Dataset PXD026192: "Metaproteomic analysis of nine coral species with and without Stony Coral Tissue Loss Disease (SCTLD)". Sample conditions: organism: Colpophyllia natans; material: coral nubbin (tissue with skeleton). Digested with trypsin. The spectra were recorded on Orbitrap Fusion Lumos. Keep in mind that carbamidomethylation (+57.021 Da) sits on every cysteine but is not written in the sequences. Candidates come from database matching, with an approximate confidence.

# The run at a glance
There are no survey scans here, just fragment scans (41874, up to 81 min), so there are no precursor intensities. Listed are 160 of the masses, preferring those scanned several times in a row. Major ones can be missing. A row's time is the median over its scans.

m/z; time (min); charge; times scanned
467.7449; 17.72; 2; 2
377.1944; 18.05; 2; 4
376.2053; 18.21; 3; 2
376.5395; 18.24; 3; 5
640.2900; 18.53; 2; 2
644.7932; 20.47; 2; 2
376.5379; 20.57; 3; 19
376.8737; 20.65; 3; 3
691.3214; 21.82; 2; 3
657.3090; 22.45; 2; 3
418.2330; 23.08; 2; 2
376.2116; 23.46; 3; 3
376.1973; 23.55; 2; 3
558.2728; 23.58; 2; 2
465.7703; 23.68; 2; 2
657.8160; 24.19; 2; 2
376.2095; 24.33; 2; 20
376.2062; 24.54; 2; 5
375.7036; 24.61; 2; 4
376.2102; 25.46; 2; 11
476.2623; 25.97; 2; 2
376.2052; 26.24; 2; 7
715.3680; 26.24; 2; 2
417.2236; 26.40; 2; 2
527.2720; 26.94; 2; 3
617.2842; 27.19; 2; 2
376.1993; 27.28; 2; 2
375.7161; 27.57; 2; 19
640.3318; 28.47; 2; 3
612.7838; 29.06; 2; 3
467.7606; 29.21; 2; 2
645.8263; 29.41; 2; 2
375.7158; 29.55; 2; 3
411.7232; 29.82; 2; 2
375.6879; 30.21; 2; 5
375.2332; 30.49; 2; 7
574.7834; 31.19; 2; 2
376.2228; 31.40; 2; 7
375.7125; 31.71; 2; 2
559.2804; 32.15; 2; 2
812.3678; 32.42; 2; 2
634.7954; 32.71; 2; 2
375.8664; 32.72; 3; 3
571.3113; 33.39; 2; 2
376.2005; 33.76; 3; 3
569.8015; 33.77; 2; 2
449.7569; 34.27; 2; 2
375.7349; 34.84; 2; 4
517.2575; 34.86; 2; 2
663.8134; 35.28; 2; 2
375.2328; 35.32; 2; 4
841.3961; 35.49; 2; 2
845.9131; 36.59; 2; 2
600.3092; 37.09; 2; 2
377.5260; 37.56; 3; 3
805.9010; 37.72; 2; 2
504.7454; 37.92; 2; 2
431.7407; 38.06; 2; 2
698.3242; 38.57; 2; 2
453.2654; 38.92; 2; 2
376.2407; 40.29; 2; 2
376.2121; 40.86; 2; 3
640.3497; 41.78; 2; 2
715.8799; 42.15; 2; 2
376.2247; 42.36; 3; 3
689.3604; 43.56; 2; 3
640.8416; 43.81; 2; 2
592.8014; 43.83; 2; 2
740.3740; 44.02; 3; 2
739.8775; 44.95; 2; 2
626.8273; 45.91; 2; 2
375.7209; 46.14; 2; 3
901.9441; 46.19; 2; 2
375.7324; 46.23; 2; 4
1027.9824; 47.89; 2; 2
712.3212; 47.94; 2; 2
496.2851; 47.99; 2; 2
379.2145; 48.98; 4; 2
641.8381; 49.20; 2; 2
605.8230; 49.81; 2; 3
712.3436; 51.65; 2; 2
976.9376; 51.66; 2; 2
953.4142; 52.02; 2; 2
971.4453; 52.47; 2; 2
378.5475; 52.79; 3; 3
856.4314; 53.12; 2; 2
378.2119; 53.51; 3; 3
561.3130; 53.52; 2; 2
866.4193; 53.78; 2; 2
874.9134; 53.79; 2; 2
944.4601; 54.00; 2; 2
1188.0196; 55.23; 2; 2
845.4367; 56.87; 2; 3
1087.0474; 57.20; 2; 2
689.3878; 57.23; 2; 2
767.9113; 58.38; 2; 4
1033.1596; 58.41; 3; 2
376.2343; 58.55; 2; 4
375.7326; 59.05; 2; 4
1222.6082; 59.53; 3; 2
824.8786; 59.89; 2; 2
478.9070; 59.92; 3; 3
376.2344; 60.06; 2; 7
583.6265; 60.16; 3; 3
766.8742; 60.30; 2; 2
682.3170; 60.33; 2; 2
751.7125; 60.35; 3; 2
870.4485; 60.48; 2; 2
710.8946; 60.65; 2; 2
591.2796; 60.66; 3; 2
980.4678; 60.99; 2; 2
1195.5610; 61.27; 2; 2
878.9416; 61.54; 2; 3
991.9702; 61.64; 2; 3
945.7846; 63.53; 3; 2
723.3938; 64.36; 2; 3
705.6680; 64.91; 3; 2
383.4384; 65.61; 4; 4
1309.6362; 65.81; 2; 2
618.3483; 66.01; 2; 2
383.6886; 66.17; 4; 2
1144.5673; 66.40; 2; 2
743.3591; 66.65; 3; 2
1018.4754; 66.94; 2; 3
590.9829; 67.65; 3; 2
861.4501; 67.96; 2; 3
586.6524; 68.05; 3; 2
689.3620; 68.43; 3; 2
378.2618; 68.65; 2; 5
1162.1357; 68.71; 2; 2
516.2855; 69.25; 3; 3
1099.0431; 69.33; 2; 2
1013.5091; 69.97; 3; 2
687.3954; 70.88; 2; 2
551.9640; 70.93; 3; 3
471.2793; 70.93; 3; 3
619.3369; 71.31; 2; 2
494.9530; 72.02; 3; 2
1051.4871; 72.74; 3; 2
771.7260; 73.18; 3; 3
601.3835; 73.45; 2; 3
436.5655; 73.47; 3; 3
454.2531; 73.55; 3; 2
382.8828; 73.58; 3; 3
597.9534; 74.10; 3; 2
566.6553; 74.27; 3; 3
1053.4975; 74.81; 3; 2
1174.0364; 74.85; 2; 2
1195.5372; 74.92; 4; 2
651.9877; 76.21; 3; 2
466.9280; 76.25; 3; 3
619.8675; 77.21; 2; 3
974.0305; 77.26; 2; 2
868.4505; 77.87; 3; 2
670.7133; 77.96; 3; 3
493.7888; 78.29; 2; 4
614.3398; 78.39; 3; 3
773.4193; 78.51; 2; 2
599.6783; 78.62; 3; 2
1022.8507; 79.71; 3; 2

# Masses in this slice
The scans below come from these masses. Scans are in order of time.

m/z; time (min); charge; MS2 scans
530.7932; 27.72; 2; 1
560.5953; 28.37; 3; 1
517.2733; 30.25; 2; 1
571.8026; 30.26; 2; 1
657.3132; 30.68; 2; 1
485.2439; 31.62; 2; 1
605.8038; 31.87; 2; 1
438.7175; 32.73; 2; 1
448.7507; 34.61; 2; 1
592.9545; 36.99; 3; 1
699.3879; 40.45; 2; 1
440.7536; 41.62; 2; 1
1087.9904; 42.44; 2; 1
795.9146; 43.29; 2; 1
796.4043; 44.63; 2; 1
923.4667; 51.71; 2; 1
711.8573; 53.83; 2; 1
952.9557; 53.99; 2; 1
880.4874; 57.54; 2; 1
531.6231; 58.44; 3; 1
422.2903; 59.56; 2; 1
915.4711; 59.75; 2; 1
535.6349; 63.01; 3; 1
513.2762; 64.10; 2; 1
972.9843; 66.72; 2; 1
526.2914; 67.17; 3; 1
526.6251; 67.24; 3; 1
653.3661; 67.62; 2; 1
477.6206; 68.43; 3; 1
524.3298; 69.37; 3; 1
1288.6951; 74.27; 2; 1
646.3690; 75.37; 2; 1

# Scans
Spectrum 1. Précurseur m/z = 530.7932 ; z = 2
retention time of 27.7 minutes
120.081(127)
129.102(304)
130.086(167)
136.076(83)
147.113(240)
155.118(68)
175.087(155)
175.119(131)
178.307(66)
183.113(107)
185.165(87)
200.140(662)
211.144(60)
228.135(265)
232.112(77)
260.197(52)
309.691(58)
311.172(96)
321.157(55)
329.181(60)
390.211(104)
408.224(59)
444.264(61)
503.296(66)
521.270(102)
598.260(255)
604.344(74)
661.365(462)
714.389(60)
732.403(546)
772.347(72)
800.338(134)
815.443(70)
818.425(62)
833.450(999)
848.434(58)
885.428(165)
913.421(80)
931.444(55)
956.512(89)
Top hit: NLTAGTLSQR
P(correct): 99%
Peak identities: 175.12 y1, 200.14 a2, 228.14 b2, 311.17 b3-18, 329.18 b3, 390.21 y3, 408.22 y8-18^2, 503.30 y4, 604.34 y5, 661.37 y6, 714.39 y7-18, 732.40 y7, 815.44 y8-18, 833.45 y8

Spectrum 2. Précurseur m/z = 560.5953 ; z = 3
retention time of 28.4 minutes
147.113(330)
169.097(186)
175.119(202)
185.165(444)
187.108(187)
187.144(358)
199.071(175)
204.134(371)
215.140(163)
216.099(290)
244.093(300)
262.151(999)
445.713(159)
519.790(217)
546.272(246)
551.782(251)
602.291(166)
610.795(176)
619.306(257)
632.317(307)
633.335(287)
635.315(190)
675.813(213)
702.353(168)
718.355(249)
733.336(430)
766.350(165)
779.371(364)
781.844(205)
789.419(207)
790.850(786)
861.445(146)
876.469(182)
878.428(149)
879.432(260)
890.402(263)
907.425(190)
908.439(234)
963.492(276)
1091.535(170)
Top hit: NETLCAENKEIDSR picked at isotope +1
P(correct): 75%
Peak identities: 175.12 y1, 216.10 a2, 244.09 b2, 262.15 y2, 619.31 y5, 861.45 y7

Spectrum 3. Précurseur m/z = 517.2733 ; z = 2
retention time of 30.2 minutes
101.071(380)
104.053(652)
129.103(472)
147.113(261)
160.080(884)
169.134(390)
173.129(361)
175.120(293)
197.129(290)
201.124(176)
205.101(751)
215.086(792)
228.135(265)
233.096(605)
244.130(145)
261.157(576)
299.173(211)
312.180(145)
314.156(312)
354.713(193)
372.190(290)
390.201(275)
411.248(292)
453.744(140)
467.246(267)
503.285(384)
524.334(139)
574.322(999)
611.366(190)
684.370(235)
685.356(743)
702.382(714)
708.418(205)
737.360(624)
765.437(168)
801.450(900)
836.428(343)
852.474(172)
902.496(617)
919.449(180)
Top hit: MTVQALENK
P(correct): 99%
Peak identities: 101.07 immonium Q, 104.05 immonium M, 129.10 y1-18, 147.11 y1, 173.13 int. TV-28, 201.12 int. TV, 205.10 a2, 215.09 b2-18, 228.14 int. VQ, 233.10 b2, 244.13 y2-17, 261.16 y2, 299.17 int. VQA, 314.16 b3-18, 372.19 y3-18, 390.20 y3, 503.29 y4, 574.32 y5, 684.37 y6-18, 685.36 y6-17, 702.38 y6, 801.45 y7, 902.50 y8

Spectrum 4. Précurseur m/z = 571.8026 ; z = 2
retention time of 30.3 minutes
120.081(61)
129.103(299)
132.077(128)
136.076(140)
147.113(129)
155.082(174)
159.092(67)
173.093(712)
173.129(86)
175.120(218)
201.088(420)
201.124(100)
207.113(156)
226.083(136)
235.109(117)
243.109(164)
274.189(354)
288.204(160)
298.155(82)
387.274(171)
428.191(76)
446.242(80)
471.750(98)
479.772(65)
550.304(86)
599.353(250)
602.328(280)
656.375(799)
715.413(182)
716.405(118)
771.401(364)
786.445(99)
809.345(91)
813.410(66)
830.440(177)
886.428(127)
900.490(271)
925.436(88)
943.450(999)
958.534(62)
Top hit: NQNALGVGDVR
P(correct): 99%
Peak identities: 175.12 y1, 226.08 b2-17, 243.11 b2, 274.19 y2, 428.19 b4, 446.24 y4, 602.33 y6, 715.41 y7, 786.45 y8, 900.49 y9
Probable second peptide in the scan: AEGDDGPDVLR/2 at m/z 572.27, with 201.09 b2, 288.20 y2, 387.27 y3, 599.35 y5, 656.38 y6, 771.40 y7, 886.43 y8, 943.45 y9

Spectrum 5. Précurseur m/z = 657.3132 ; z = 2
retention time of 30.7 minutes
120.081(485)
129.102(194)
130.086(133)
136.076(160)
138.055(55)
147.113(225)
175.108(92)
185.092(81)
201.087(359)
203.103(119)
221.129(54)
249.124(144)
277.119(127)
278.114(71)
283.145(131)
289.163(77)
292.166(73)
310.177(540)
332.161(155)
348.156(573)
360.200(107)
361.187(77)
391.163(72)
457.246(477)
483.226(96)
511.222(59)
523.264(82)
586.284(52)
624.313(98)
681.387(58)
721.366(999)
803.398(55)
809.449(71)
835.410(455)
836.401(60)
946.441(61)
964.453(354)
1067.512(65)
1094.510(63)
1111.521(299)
Top hit: TTFENPTYAGGR
P(correct): 99%
Peak identities: 120.08 immonium F, 136.08 immonium Y, 175.11 a2, 185.09 b2-18, 203.10 b2, 221.13 int. TF-28, 249.12 int. TF, 277.12 int. FE, 289.16 y3, 332.16 b3-18, 360.20 y4, 361.19 y7^2, 391.16 int. FEN, 523.26 y5, 624.31 y6, 721.37 y7, 835.41 y8, 946.44 y9-18, 964.45 y9, 1111.52 y10

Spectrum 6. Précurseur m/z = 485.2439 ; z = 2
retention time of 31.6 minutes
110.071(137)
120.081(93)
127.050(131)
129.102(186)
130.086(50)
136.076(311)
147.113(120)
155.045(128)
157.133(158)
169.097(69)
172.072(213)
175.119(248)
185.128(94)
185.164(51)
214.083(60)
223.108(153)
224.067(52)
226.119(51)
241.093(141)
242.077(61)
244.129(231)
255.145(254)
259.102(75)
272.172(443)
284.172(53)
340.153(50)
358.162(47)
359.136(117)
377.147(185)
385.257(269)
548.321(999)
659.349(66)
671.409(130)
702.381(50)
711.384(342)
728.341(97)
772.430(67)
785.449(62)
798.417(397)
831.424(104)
Top hit: GNSYYIPR
P(correct): 99%
Peak identities: 136.08 immonium Y, 155.05 b2-17, 172.07 b2, 175.12 y1, 241.09 b3-18, 242.08 b3-17, 255.15 y2-17, 259.10 b3, 272.17 y2, 385.26 y3, 548.32 y4, 711.38 y5, 798.42 y6

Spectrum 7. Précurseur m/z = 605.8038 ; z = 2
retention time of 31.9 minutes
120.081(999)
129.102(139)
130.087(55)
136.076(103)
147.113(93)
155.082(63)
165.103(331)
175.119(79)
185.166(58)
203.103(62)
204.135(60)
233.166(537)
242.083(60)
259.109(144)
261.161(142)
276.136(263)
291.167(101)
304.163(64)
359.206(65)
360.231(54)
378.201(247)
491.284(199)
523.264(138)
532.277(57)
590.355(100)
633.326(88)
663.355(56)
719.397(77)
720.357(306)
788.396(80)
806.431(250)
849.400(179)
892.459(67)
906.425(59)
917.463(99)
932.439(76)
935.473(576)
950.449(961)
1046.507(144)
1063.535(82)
Top hit: FITESTVEER
P(correct): 99%
Peak identities: 120.08 immonium F, 175.12 y1, 233.17 a2, 261.16 b2, 304.16 y2, 523.26 y9-18^2, 532.28 y4, 633.33 y5, 720.36 y6, 849.40 y7, 932.44 y8-18, 950.45 y8, 1046.51 y9-17, 1063.54 y9

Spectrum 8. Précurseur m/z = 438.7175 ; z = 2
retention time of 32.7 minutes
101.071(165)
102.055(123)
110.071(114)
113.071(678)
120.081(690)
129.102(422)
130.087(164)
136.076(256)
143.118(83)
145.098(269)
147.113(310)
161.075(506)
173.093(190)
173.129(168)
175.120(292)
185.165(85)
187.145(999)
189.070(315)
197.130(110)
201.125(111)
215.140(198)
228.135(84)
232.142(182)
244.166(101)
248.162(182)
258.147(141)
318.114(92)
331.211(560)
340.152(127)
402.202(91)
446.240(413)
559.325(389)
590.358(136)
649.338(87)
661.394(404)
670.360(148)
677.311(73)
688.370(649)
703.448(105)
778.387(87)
Top hit: GMELDVGR
P(correct): 99%
Peak identities: 102.06 immonium E, 161.08 a2, 175.12 y1, 189.07 b2, 232.14 y2, 318.11 b3, 331.21 y3, 446.24 y4, 559.33 y5, 670.36 y6-18, 688.37 y6

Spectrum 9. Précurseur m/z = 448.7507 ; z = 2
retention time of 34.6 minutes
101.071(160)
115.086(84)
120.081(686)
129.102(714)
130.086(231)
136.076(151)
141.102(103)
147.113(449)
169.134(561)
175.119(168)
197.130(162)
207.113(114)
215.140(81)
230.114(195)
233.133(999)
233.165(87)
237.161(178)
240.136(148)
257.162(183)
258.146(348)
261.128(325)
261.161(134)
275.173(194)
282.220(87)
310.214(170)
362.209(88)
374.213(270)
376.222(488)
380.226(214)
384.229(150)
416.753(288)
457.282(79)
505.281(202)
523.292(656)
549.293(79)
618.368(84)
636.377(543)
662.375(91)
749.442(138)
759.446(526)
Top hit: M(ox)LLFTQK
P(correct): 99%
Peak identities: 101.07 immonium Q, 120.08 immonium F, 129.10 y1-18, 130.09 y1-17, 147.11 y1, 197.13 b2-64, 230.11 int. TQ, 233.13 a2, 233.17 int. LF-28, 257.16 y2-18, 258.15 y2-17, 261.13 b2, 261.16 int. LF, 275.17 y2, 310.21 b3-64, 362.21 int. LFT, 374.21 b3, 376.22 y3, 416.75 precursor-64^2, 457.28 b4-64, 505.28 y4-18, 523.29 y4, 618.37 y5-18, 636.38 y5

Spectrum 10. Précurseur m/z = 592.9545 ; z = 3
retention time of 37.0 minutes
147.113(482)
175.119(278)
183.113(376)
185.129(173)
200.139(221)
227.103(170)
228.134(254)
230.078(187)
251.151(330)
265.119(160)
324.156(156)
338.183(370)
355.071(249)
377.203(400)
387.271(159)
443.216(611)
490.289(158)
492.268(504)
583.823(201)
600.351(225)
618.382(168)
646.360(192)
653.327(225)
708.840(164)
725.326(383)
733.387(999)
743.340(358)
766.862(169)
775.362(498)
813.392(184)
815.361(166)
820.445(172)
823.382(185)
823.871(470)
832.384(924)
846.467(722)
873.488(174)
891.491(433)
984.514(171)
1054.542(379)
Top hit: LNDENHYASDKITEK
P(correct): 99%
Peak identities: 147.11 y1, 200.14 a2, 228.13 b2, 230.08 int. ND, 377.20 y3, 490.29 y4, 618.38 y5, 653.33 y11^2, 708.84 y12-18^2, 775.36 y13^2, 820.45 y7, 823.38 y14-18^2, 823.87 y14-17^2, 832.38 y14^2, 891.49 y8, 1054.54 y9

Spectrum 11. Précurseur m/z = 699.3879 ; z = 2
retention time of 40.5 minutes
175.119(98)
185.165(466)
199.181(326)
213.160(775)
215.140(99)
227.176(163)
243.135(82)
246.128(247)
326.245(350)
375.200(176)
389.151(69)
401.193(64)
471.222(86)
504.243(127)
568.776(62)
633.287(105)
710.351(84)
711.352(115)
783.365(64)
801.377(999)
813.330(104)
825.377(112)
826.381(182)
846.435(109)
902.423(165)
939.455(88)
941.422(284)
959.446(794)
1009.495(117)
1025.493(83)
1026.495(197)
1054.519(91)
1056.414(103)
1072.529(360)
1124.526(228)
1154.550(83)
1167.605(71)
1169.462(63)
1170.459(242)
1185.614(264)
Top hit: IVLLGTPAEEGGGGK
P(correct): 99%
Peak identities: 185.17 a2, 199.18 int. LL-28, 213.16 b2, 227.18 int. LL, 326.25 b3, 375.20 y5, 401.19 y9^2, 471.22 y11-18^2, 504.24 y6, 633.29 y7, 783.37 y9-18, 801.38 y9, 902.42 y10, 959.45 y11, 1054.52 y12-18, 1072.53 y12, 1167.61 y13-18, 1185.61 y13

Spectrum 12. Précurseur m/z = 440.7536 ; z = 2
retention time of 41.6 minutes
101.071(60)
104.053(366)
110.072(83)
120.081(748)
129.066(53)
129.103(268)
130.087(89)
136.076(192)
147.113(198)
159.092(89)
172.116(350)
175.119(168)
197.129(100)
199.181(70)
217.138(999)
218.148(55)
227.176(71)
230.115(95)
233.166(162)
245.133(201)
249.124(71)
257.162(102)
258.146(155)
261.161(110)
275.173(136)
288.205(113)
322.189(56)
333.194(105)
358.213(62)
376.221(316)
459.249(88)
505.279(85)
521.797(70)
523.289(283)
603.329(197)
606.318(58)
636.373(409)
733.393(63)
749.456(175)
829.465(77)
Relative to scan 9, this peptide measures about 15.99 Da lighter. The peaks in common include scan 9's y1, y2, y3, y4 and y5. Moved by the same mass: that scan's b2 to 245.13, b3 to 358.21.
Top hit: MLLFTQK
P(correct): 99%
Peak identities: 101.07 immonium Q, 104.05 immonium M, 120.08 immonium F, 129.10 y1-18, 130.09 y1-17, 147.11 y1, 199.18 int. LL-28, 217.14 a2, 227.18 int. LL, 230.12 int. TQ, 233.17 int. LF-28, 245.13 b2, 249.12 int. FT, 257.16 y2-18, 258.15 y2-17, 261.16 int. LF, 275.17 y2, 358.21 b3, 376.22 y3, 505.28 y4-18, 523.29 y4, 636.37 y5, 749.46 y6

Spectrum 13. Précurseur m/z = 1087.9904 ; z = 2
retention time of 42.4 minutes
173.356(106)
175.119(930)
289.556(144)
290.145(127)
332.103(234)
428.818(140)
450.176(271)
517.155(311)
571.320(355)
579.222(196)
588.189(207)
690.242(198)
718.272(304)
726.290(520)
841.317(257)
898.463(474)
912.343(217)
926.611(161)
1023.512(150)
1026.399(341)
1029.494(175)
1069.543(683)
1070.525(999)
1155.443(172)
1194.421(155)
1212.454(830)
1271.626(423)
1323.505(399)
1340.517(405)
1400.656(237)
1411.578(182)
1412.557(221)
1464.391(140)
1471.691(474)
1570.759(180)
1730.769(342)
Top hit: NGCICVAEGANMPTQ(deam)PEAVR
P(correct): 95%
Peak identities: 175.12 y1, 332.10 b3, 571.32 y5, 588.19 b5-17, 898.46 y8, 1029.49 y9, 1271.63 y12, 1400.66 y13, 1471.69 y14, 1570.76 y15, 1730.77 y16

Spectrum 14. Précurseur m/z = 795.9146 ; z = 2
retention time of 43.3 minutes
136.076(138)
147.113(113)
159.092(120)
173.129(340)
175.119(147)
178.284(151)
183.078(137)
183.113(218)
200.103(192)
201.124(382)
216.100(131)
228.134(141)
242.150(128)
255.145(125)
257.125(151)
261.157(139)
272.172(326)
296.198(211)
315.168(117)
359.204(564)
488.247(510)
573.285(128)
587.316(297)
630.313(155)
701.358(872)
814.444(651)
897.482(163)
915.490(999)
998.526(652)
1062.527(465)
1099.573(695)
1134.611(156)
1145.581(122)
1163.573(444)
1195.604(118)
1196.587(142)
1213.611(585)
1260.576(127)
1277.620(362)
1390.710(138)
Top hit: ISLNTM(ox)TLNVESPR
P(correct): 99%
Peak identities: 173.13 a2, 175.12 y1, 183.11 b2-18, 201.12 b2, 216.10 int. NT, 228.13 int. LN, 255.15 y2-17, 272.17 y2, 296.20 b3-18, 315.17 int. SLN, 359.20 y3, 488.25 y4, 573.29 y10-18^2, 587.32 y5, 630.31 y11-18^2, 701.36 y6, 814.44 y7, 897.48 y8-18, 915.49 y8, 998.53 y9-64, 1062.53 y9, 1099.57 y10-64, 1163.57 y10, 1213.61 y11-64, 1277.62 y11, 1390.71 y12

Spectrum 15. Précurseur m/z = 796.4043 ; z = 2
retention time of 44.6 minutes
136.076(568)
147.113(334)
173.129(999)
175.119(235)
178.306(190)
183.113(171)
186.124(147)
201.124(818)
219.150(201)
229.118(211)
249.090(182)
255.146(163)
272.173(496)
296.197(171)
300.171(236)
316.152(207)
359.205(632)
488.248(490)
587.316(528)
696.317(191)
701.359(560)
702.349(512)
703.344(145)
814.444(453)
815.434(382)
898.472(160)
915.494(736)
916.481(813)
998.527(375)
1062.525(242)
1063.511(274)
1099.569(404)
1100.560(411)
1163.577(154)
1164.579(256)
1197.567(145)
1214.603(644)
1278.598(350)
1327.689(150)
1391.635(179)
Against scan 14, the neutral mass is about 0.98 Da heavier. Recurring here: that scan's y3, y4, y5, y6, y7, y8, y9 and y10. Moved by the same mass: scan 14's y11 to 1278.60.
Top hit: ISLN(deam)TM(ox)TLNVESPR
P(correct): 95%
Peak identities: 173.13 a2, 175.12 y1, 183.11 b2-18, 201.12 b2, 229.12 int. LN(deam), 249.09 int. TM(ox), 255.15 y2-17, 272.17 y2, 296.20 b3-18, 316.15 int. SLN(deam), 359.21 y3, 488.25 y4, 587.32 y5, 701.36 y6, 814.44 y7, 898.47 y8-17, 915.49 y8, 998.53 y9-64, 1062.53 y9, 1163.58 y10, 1214.60 y11-64, 1278.60 y11, 1327.69 y12-64

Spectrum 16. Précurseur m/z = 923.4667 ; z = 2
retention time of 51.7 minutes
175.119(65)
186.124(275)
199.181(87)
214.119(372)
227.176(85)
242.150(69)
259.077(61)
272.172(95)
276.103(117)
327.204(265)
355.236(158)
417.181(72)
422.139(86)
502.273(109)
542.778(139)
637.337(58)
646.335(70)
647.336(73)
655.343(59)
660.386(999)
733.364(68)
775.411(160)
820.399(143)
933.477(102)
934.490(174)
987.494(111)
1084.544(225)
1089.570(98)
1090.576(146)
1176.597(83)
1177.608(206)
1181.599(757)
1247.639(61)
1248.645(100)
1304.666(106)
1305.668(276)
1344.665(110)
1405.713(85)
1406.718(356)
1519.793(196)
Top hit: no confident match

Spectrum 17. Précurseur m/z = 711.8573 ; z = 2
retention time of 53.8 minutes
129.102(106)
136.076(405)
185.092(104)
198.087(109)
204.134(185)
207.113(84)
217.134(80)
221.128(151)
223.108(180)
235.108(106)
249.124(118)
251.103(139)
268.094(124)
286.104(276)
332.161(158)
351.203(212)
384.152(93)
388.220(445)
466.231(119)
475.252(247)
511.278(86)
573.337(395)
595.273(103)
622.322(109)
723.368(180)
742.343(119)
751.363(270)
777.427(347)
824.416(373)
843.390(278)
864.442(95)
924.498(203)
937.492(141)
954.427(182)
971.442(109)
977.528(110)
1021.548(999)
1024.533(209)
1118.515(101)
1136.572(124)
Top hit: GTGADPFGFPTISR
P(correct): 90%
Peak identities: 198.09 b3-18, 384.15 b5-18, 511.28 y9^2, 573.34 y5, 777.43 y7, 924.50 y8, 1021.55 y9, 1136.57 y10

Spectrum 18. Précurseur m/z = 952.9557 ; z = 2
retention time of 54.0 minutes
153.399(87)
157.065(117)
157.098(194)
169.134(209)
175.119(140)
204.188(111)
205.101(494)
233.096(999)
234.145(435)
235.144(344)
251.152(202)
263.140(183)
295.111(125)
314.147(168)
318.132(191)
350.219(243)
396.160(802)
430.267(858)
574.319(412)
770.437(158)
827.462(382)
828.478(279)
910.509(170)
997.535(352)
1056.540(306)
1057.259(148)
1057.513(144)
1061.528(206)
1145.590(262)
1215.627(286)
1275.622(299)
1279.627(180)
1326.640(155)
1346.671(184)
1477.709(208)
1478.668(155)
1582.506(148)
Top hit: TMYVMAFSM(ox)GPVGSPVSK
P(correct): 99%
Peak identities: 157.10 int. VG, 205.10 a2, 233.10 b2, 234.15 y2, 235.14 int. YV-28, 263.14 int. YV, 295.11 int. MY, 396.16 b3, 430.27 y4, 574.32 y6, 770.44 y8, 827.46 y9, 997.54 y11-64, 1061.53 y11, 1279.63 y13, 1346.67 y14-64

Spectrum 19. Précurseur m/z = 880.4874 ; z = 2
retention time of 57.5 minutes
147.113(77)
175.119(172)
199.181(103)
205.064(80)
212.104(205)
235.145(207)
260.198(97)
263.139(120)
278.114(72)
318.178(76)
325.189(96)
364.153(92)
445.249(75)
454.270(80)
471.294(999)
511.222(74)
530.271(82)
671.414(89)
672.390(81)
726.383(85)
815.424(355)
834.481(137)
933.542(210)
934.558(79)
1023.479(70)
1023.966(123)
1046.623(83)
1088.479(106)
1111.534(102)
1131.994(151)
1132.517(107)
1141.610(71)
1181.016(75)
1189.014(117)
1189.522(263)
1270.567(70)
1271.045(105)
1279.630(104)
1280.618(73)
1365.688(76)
Top hit: VSNQGDLIVYSIPNLK
P(correct): 90%
Peak identities: 147.11 y1, 260.20 y2, 325.19 int. IPN, 454.27 y4-17, 471.29 y4, 671.41 y6, 834.48 y7, 933.54 y8, 1046.62 y9

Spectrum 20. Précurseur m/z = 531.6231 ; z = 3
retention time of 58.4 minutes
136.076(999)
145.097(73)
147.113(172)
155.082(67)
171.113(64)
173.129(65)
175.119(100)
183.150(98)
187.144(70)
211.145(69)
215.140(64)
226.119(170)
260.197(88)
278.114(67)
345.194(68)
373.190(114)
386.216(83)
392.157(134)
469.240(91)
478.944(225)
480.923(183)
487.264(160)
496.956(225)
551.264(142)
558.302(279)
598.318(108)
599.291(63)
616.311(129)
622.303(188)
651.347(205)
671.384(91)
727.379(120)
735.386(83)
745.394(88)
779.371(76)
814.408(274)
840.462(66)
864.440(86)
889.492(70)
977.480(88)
Top hit: QASTPIFLLATAGM(ox)R
P(correct): 90%
Peak identities: 175.12 y1, 386.22 y4-64, 487.26 y5-64, 551.26 y5, 558.30 y6-64, 598.32 b6, 622.30 y6, 671.38 y7-64, 727.38 b7-18, 735.39 y7, 745.39 b7, 840.46 b8-18

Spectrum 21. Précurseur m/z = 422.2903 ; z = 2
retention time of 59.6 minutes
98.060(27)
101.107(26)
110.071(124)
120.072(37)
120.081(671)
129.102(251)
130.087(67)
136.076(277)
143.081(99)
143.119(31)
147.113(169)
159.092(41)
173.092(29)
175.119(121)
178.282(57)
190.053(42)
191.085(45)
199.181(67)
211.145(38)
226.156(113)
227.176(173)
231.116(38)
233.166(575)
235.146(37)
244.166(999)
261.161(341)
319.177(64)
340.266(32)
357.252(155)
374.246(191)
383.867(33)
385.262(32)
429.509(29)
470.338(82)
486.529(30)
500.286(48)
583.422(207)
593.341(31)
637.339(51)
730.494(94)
Top hit: LFILLPK
P(correct): 50%
Other candidates: LFIIIPK - 50%
Peak identities for the leading candidate: 101.11 immonium K, 120.08 immonium F, 129.10 y1-18, 130.09 y1-17, 147.11 y1, 199.18 int. IL-28, 211.15 int. LP, 226.16 y2-18, 227.18 int. IL, 233.17 a2, 244.17 y2, 261.16 b2, 357.25 y3, 374.25 b3, 470.34 y4, 583.42 y5, 730.49 y6

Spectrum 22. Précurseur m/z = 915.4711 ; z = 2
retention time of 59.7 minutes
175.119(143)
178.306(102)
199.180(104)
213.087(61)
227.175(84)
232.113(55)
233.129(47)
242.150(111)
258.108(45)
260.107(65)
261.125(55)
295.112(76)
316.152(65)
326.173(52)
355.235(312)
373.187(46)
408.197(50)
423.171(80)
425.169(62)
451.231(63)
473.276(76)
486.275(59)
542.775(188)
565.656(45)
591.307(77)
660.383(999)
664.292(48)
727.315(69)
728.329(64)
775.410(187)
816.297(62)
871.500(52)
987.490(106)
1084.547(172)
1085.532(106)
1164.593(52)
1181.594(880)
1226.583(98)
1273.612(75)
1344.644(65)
Top hit: LLQMYPPPDDPAVFGR(me)
P(correct): 20%
Other candidates: LLQMYPPPDD(me)PAVFGR - 10%
Peak identities for the leading candidate: 199.18 a2, 213.09 int. PD, 227.18 b2, 232.11 int. QM-28, 233.13 int. YP-28, 242.15 int. LQ, 260.11 int. QM, 261.13 int. YP, 295.11 int. MY, 355.24 b3, 423.17 int. QMY, 425.17 int. PPDD, 486.28 b4, 542.78 y10^2, 591.31 y11^2, 660.38 y6, 775.41 y7, 987.49 y9, 1084.55 y10, 1181.59 y11

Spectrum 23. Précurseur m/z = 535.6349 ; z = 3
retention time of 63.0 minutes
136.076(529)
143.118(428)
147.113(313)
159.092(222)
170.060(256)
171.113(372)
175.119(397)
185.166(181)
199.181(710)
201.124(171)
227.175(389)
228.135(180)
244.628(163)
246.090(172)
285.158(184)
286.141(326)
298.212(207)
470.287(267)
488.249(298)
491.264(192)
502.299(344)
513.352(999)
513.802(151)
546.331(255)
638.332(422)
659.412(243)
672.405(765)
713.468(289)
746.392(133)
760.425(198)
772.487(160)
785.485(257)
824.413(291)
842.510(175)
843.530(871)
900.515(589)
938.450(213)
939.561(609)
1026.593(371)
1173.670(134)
Top hit: LGNFFSPETVPLRK
P(correct): 99%
Peak identities: 143.12 a2, 147.11 y1, 171.11 b2, 285.16 b3, 470.29 y8^2, 513.35 y4, 513.80 y9^2, 713.47 y6, 842.51 y7, 939.56 y8, 1026.59 y9, 1173.67 y10

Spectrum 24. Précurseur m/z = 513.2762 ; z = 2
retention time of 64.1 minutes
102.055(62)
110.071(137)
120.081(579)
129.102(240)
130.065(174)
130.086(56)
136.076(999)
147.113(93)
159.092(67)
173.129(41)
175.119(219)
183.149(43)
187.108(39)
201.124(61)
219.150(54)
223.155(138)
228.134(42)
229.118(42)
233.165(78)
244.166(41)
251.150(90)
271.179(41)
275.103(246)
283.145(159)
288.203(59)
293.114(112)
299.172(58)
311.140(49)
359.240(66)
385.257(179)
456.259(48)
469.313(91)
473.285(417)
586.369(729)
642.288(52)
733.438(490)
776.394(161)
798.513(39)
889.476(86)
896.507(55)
Top hit: (ac)-SYFLNAIR
P(correct): 99%
Peak identities: 102.06 a1, 120.08 immonium F, 136.08 immonium Y, 175.12 y1, 228.13 int. LN, 271.18 y2-17, 275.10 b2-18, 283.15 int. YF-28, 288.20 y2, 293.11 b2, 299.17 int. LNA, 311.14 int. YF, 359.24 y3, 456.26 y4-17, 473.29 y4, 586.37 y5, 733.44 y6, 896.51 y7

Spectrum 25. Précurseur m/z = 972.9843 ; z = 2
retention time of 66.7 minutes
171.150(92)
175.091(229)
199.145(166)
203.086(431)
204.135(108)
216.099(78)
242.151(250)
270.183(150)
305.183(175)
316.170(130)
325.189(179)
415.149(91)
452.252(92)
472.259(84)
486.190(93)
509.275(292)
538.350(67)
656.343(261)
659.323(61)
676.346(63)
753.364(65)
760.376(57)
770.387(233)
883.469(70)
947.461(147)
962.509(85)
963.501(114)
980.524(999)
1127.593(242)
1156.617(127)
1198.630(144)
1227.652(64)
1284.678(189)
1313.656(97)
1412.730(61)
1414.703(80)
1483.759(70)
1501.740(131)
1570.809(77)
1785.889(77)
Top hit: unknown

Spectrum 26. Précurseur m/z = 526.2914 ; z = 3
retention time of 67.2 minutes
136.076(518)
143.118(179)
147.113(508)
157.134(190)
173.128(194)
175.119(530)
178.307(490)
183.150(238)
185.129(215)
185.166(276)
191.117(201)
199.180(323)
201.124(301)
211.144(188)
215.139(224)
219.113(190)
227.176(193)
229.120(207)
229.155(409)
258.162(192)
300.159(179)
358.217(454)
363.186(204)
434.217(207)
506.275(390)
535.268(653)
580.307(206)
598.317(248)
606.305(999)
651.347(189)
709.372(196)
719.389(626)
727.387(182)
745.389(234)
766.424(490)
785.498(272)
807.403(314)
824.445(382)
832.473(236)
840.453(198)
Compared with scan 20, this peptide measures about 16.00 Da lighter. The peaks in common include scan 20's b6, b7 and y1. Moved by the same mass: that scan's y5 to 535.27, y6 to 606.31, y7 to 719.39.
Top hit: QASTPIFLLATAGMR
P(correct): 99%
Peak identities: 175.12 y1, 363.19 y3, 434.22 y4, 535.27 y5, 580.31 b6-18, 598.32 b6, 606.31 y6, 719.39 y7, 727.39 b7-18, 745.39 b7, 832.47 y8, 840.45 b8-18

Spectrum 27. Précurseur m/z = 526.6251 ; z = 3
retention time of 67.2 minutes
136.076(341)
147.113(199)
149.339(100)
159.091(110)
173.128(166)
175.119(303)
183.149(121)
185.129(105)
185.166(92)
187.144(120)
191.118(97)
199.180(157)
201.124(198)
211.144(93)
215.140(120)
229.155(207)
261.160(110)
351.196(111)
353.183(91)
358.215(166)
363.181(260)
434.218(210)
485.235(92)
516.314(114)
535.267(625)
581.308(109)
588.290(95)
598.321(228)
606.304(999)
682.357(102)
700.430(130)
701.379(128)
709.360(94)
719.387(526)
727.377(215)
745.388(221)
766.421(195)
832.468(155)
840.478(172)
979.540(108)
Top hit: QASTPIFLLATAGMR picked at isotope +1
P(correct): 99%
Peak identities: 175.12 y1, 183.15 int. PI-28, 185.13 int. LA, 211.14 int. PI, 261.16 int. IF, 351.20 y7-18^2, 358.22 int. PIF, 363.18 y3, 434.22 y4, 485.24 b5, 535.27 y5, 588.29 y6-18, 598.32 b6, 606.30 y6, 701.38 y7-18, 719.39 y7, 727.38 b7-18, 745.39 b7, 832.47 y8, 979.54 y9

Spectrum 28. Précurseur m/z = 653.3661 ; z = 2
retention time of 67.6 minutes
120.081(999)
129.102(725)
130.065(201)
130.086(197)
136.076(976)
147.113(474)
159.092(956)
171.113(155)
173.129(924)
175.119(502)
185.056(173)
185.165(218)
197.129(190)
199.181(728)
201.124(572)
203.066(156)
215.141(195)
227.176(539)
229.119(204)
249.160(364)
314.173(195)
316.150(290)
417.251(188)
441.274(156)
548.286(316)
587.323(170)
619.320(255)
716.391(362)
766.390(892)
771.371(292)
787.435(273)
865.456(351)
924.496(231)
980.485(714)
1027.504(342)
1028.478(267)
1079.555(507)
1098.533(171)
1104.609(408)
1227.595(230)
Top hit: LLVDVFAPEFR
P(correct): 99%
Peak identities: 120.08 immonium F, 175.12 y1, 199.18 a2, 227.18 b2, 314.17 int. VDV, 441.27 b4, 548.29 y4, 619.32 y5, 766.39 y6, 865.46 y7, 980.49 y8, 1079.56 y9

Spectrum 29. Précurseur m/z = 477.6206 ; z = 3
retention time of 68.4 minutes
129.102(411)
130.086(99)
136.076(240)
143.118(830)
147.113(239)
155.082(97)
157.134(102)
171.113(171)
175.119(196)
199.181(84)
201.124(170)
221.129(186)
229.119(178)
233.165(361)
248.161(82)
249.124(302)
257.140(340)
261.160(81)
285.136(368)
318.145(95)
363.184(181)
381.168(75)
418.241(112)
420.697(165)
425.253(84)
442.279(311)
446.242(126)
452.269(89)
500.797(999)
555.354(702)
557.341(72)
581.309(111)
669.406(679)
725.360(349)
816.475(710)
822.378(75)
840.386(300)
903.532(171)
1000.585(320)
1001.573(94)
Top hit: GLFLPGYKPPITK
P(correct): 99%
Peak identities: 129.10 y1-18, 130.09 y1-17, 136.08 immonium Y, 143.12 a2, 147.11 y1, 171.11 b2, 248.16 y2, 318.15 int. PGY, 446.24 int. PGYK, 452.27 y8^2, 500.80 y9^2, 555.35 y5, 557.34 y10^2, 903.53 y8, 1000.59 y9

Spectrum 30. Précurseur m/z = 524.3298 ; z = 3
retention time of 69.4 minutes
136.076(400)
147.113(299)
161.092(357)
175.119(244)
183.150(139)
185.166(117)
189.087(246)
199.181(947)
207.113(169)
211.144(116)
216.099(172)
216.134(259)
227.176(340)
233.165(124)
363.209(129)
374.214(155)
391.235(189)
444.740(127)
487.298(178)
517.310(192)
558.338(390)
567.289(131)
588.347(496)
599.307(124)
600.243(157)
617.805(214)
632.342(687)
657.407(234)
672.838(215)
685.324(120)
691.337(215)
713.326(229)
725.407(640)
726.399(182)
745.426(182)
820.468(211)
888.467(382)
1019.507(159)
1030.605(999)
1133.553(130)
Top hit: ILVSKPLYVALAQR
P(correct): 99%
Peak identities: 136.08 immonium Y, 175.12 y1, 199.18 a2, 227.18 b2, 374.21 y3, 487.30 y4, 558.34 y5, 657.41 y6, 820.47 y7, 1030.61 y9

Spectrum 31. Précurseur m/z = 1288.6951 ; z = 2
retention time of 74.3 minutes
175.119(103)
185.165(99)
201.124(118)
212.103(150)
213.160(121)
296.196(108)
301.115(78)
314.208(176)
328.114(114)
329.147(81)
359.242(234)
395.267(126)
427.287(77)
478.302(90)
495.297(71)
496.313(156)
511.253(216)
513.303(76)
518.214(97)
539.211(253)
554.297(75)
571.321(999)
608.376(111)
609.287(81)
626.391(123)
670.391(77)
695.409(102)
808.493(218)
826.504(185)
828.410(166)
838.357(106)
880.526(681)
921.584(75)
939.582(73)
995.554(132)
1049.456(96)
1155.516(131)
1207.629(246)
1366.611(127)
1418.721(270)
Top hit: TVLLSIQALLSAPNPDDPLANDVAE
P(correct): 90%
Peak identities: 201.12 b2, 296.20 b3-18, 301.12 int. AND, 314.21 b3, 328.11 int. PDD, 329.15 int. NDV, 427.29 b4, 496.31 b5-18, 511.25 int. PLAND, 539.21 int. PNPDD, 609.29 int. PDDPLA, 808.49 b8-18, 826.50 b8, 828.41 y8, 921.58 b9-18, 939.58 b9, 1155.52 y11, 1366.61 y13

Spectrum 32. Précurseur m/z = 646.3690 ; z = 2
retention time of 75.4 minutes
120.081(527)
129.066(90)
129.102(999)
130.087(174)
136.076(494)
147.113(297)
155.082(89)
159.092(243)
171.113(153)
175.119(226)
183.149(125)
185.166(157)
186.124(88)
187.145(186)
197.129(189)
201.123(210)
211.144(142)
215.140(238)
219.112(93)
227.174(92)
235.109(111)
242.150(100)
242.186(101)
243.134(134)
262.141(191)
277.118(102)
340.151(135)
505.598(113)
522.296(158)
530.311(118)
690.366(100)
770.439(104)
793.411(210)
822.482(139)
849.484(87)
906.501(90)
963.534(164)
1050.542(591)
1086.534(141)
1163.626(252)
Top hit: KLSGIGVDFLDK
P(correct): 99%
Peak identities: 120.08 immonium F, 129.10 y1-18, 130.09 y1-17, 147.11 y1, 242.19 b2, 262.14 y2, 522.30 y4, 770.44 b8, 793.41 y7, 906.50 y8, 1050.54 y10, 1163.63 y11

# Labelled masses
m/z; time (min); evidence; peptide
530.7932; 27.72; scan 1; NLTAGTLSQR
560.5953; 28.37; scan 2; NETLCAENKEIDSR picked at isotope +1 (uncertain)
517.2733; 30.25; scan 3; MTVQALENK
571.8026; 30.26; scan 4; NQNALGVGDVR
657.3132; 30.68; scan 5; TTFENPTYAGGR
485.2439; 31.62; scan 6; GNSYYIPR
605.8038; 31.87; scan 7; FITESTVEER
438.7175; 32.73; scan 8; GMELDVGR
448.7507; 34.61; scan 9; M(ox)LLFTQK
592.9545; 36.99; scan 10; LNDENHYASDKITEK
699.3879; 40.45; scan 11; IVLLGTPAEEGGGGK
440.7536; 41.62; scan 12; MLLFTQK
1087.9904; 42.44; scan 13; NGCICVAEGANMPTQ(deam)PEAVR
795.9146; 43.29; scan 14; ISLNTM(ox)TLNVESPR
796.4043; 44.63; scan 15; ISLN(deam)TM(ox)TLNVESPR
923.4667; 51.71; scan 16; unknown
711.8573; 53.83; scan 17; GTGADPFGFPTISR
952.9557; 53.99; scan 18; TMYVMAFSM(ox)GPVGSPVSK
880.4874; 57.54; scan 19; VSNQGDLIVYSIPNLK
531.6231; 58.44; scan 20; QASTPIFLLATAGM(ox)R
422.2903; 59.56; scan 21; LFILLPK (I or L uncertain)
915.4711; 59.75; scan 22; LLQMYPPPDDPAVFGR(me) (only a guess)
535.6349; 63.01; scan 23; LGNFFSPETVPLRK
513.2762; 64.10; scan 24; (ac)-SYFLNAIR
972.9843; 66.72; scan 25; unknown
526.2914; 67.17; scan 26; QASTPIFLLATAGMR
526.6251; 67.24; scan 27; QASTPIFLLATAGMR picked at isotope +1
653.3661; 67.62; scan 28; LLVDVFAPEFR
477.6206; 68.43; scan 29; GLFLPGYKPPITK
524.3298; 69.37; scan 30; ILVSKPLYVALAQR
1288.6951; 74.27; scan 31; TVLLSIQALLSAPNPDDPLANDVAE
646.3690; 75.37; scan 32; KLSGIGVDFLDK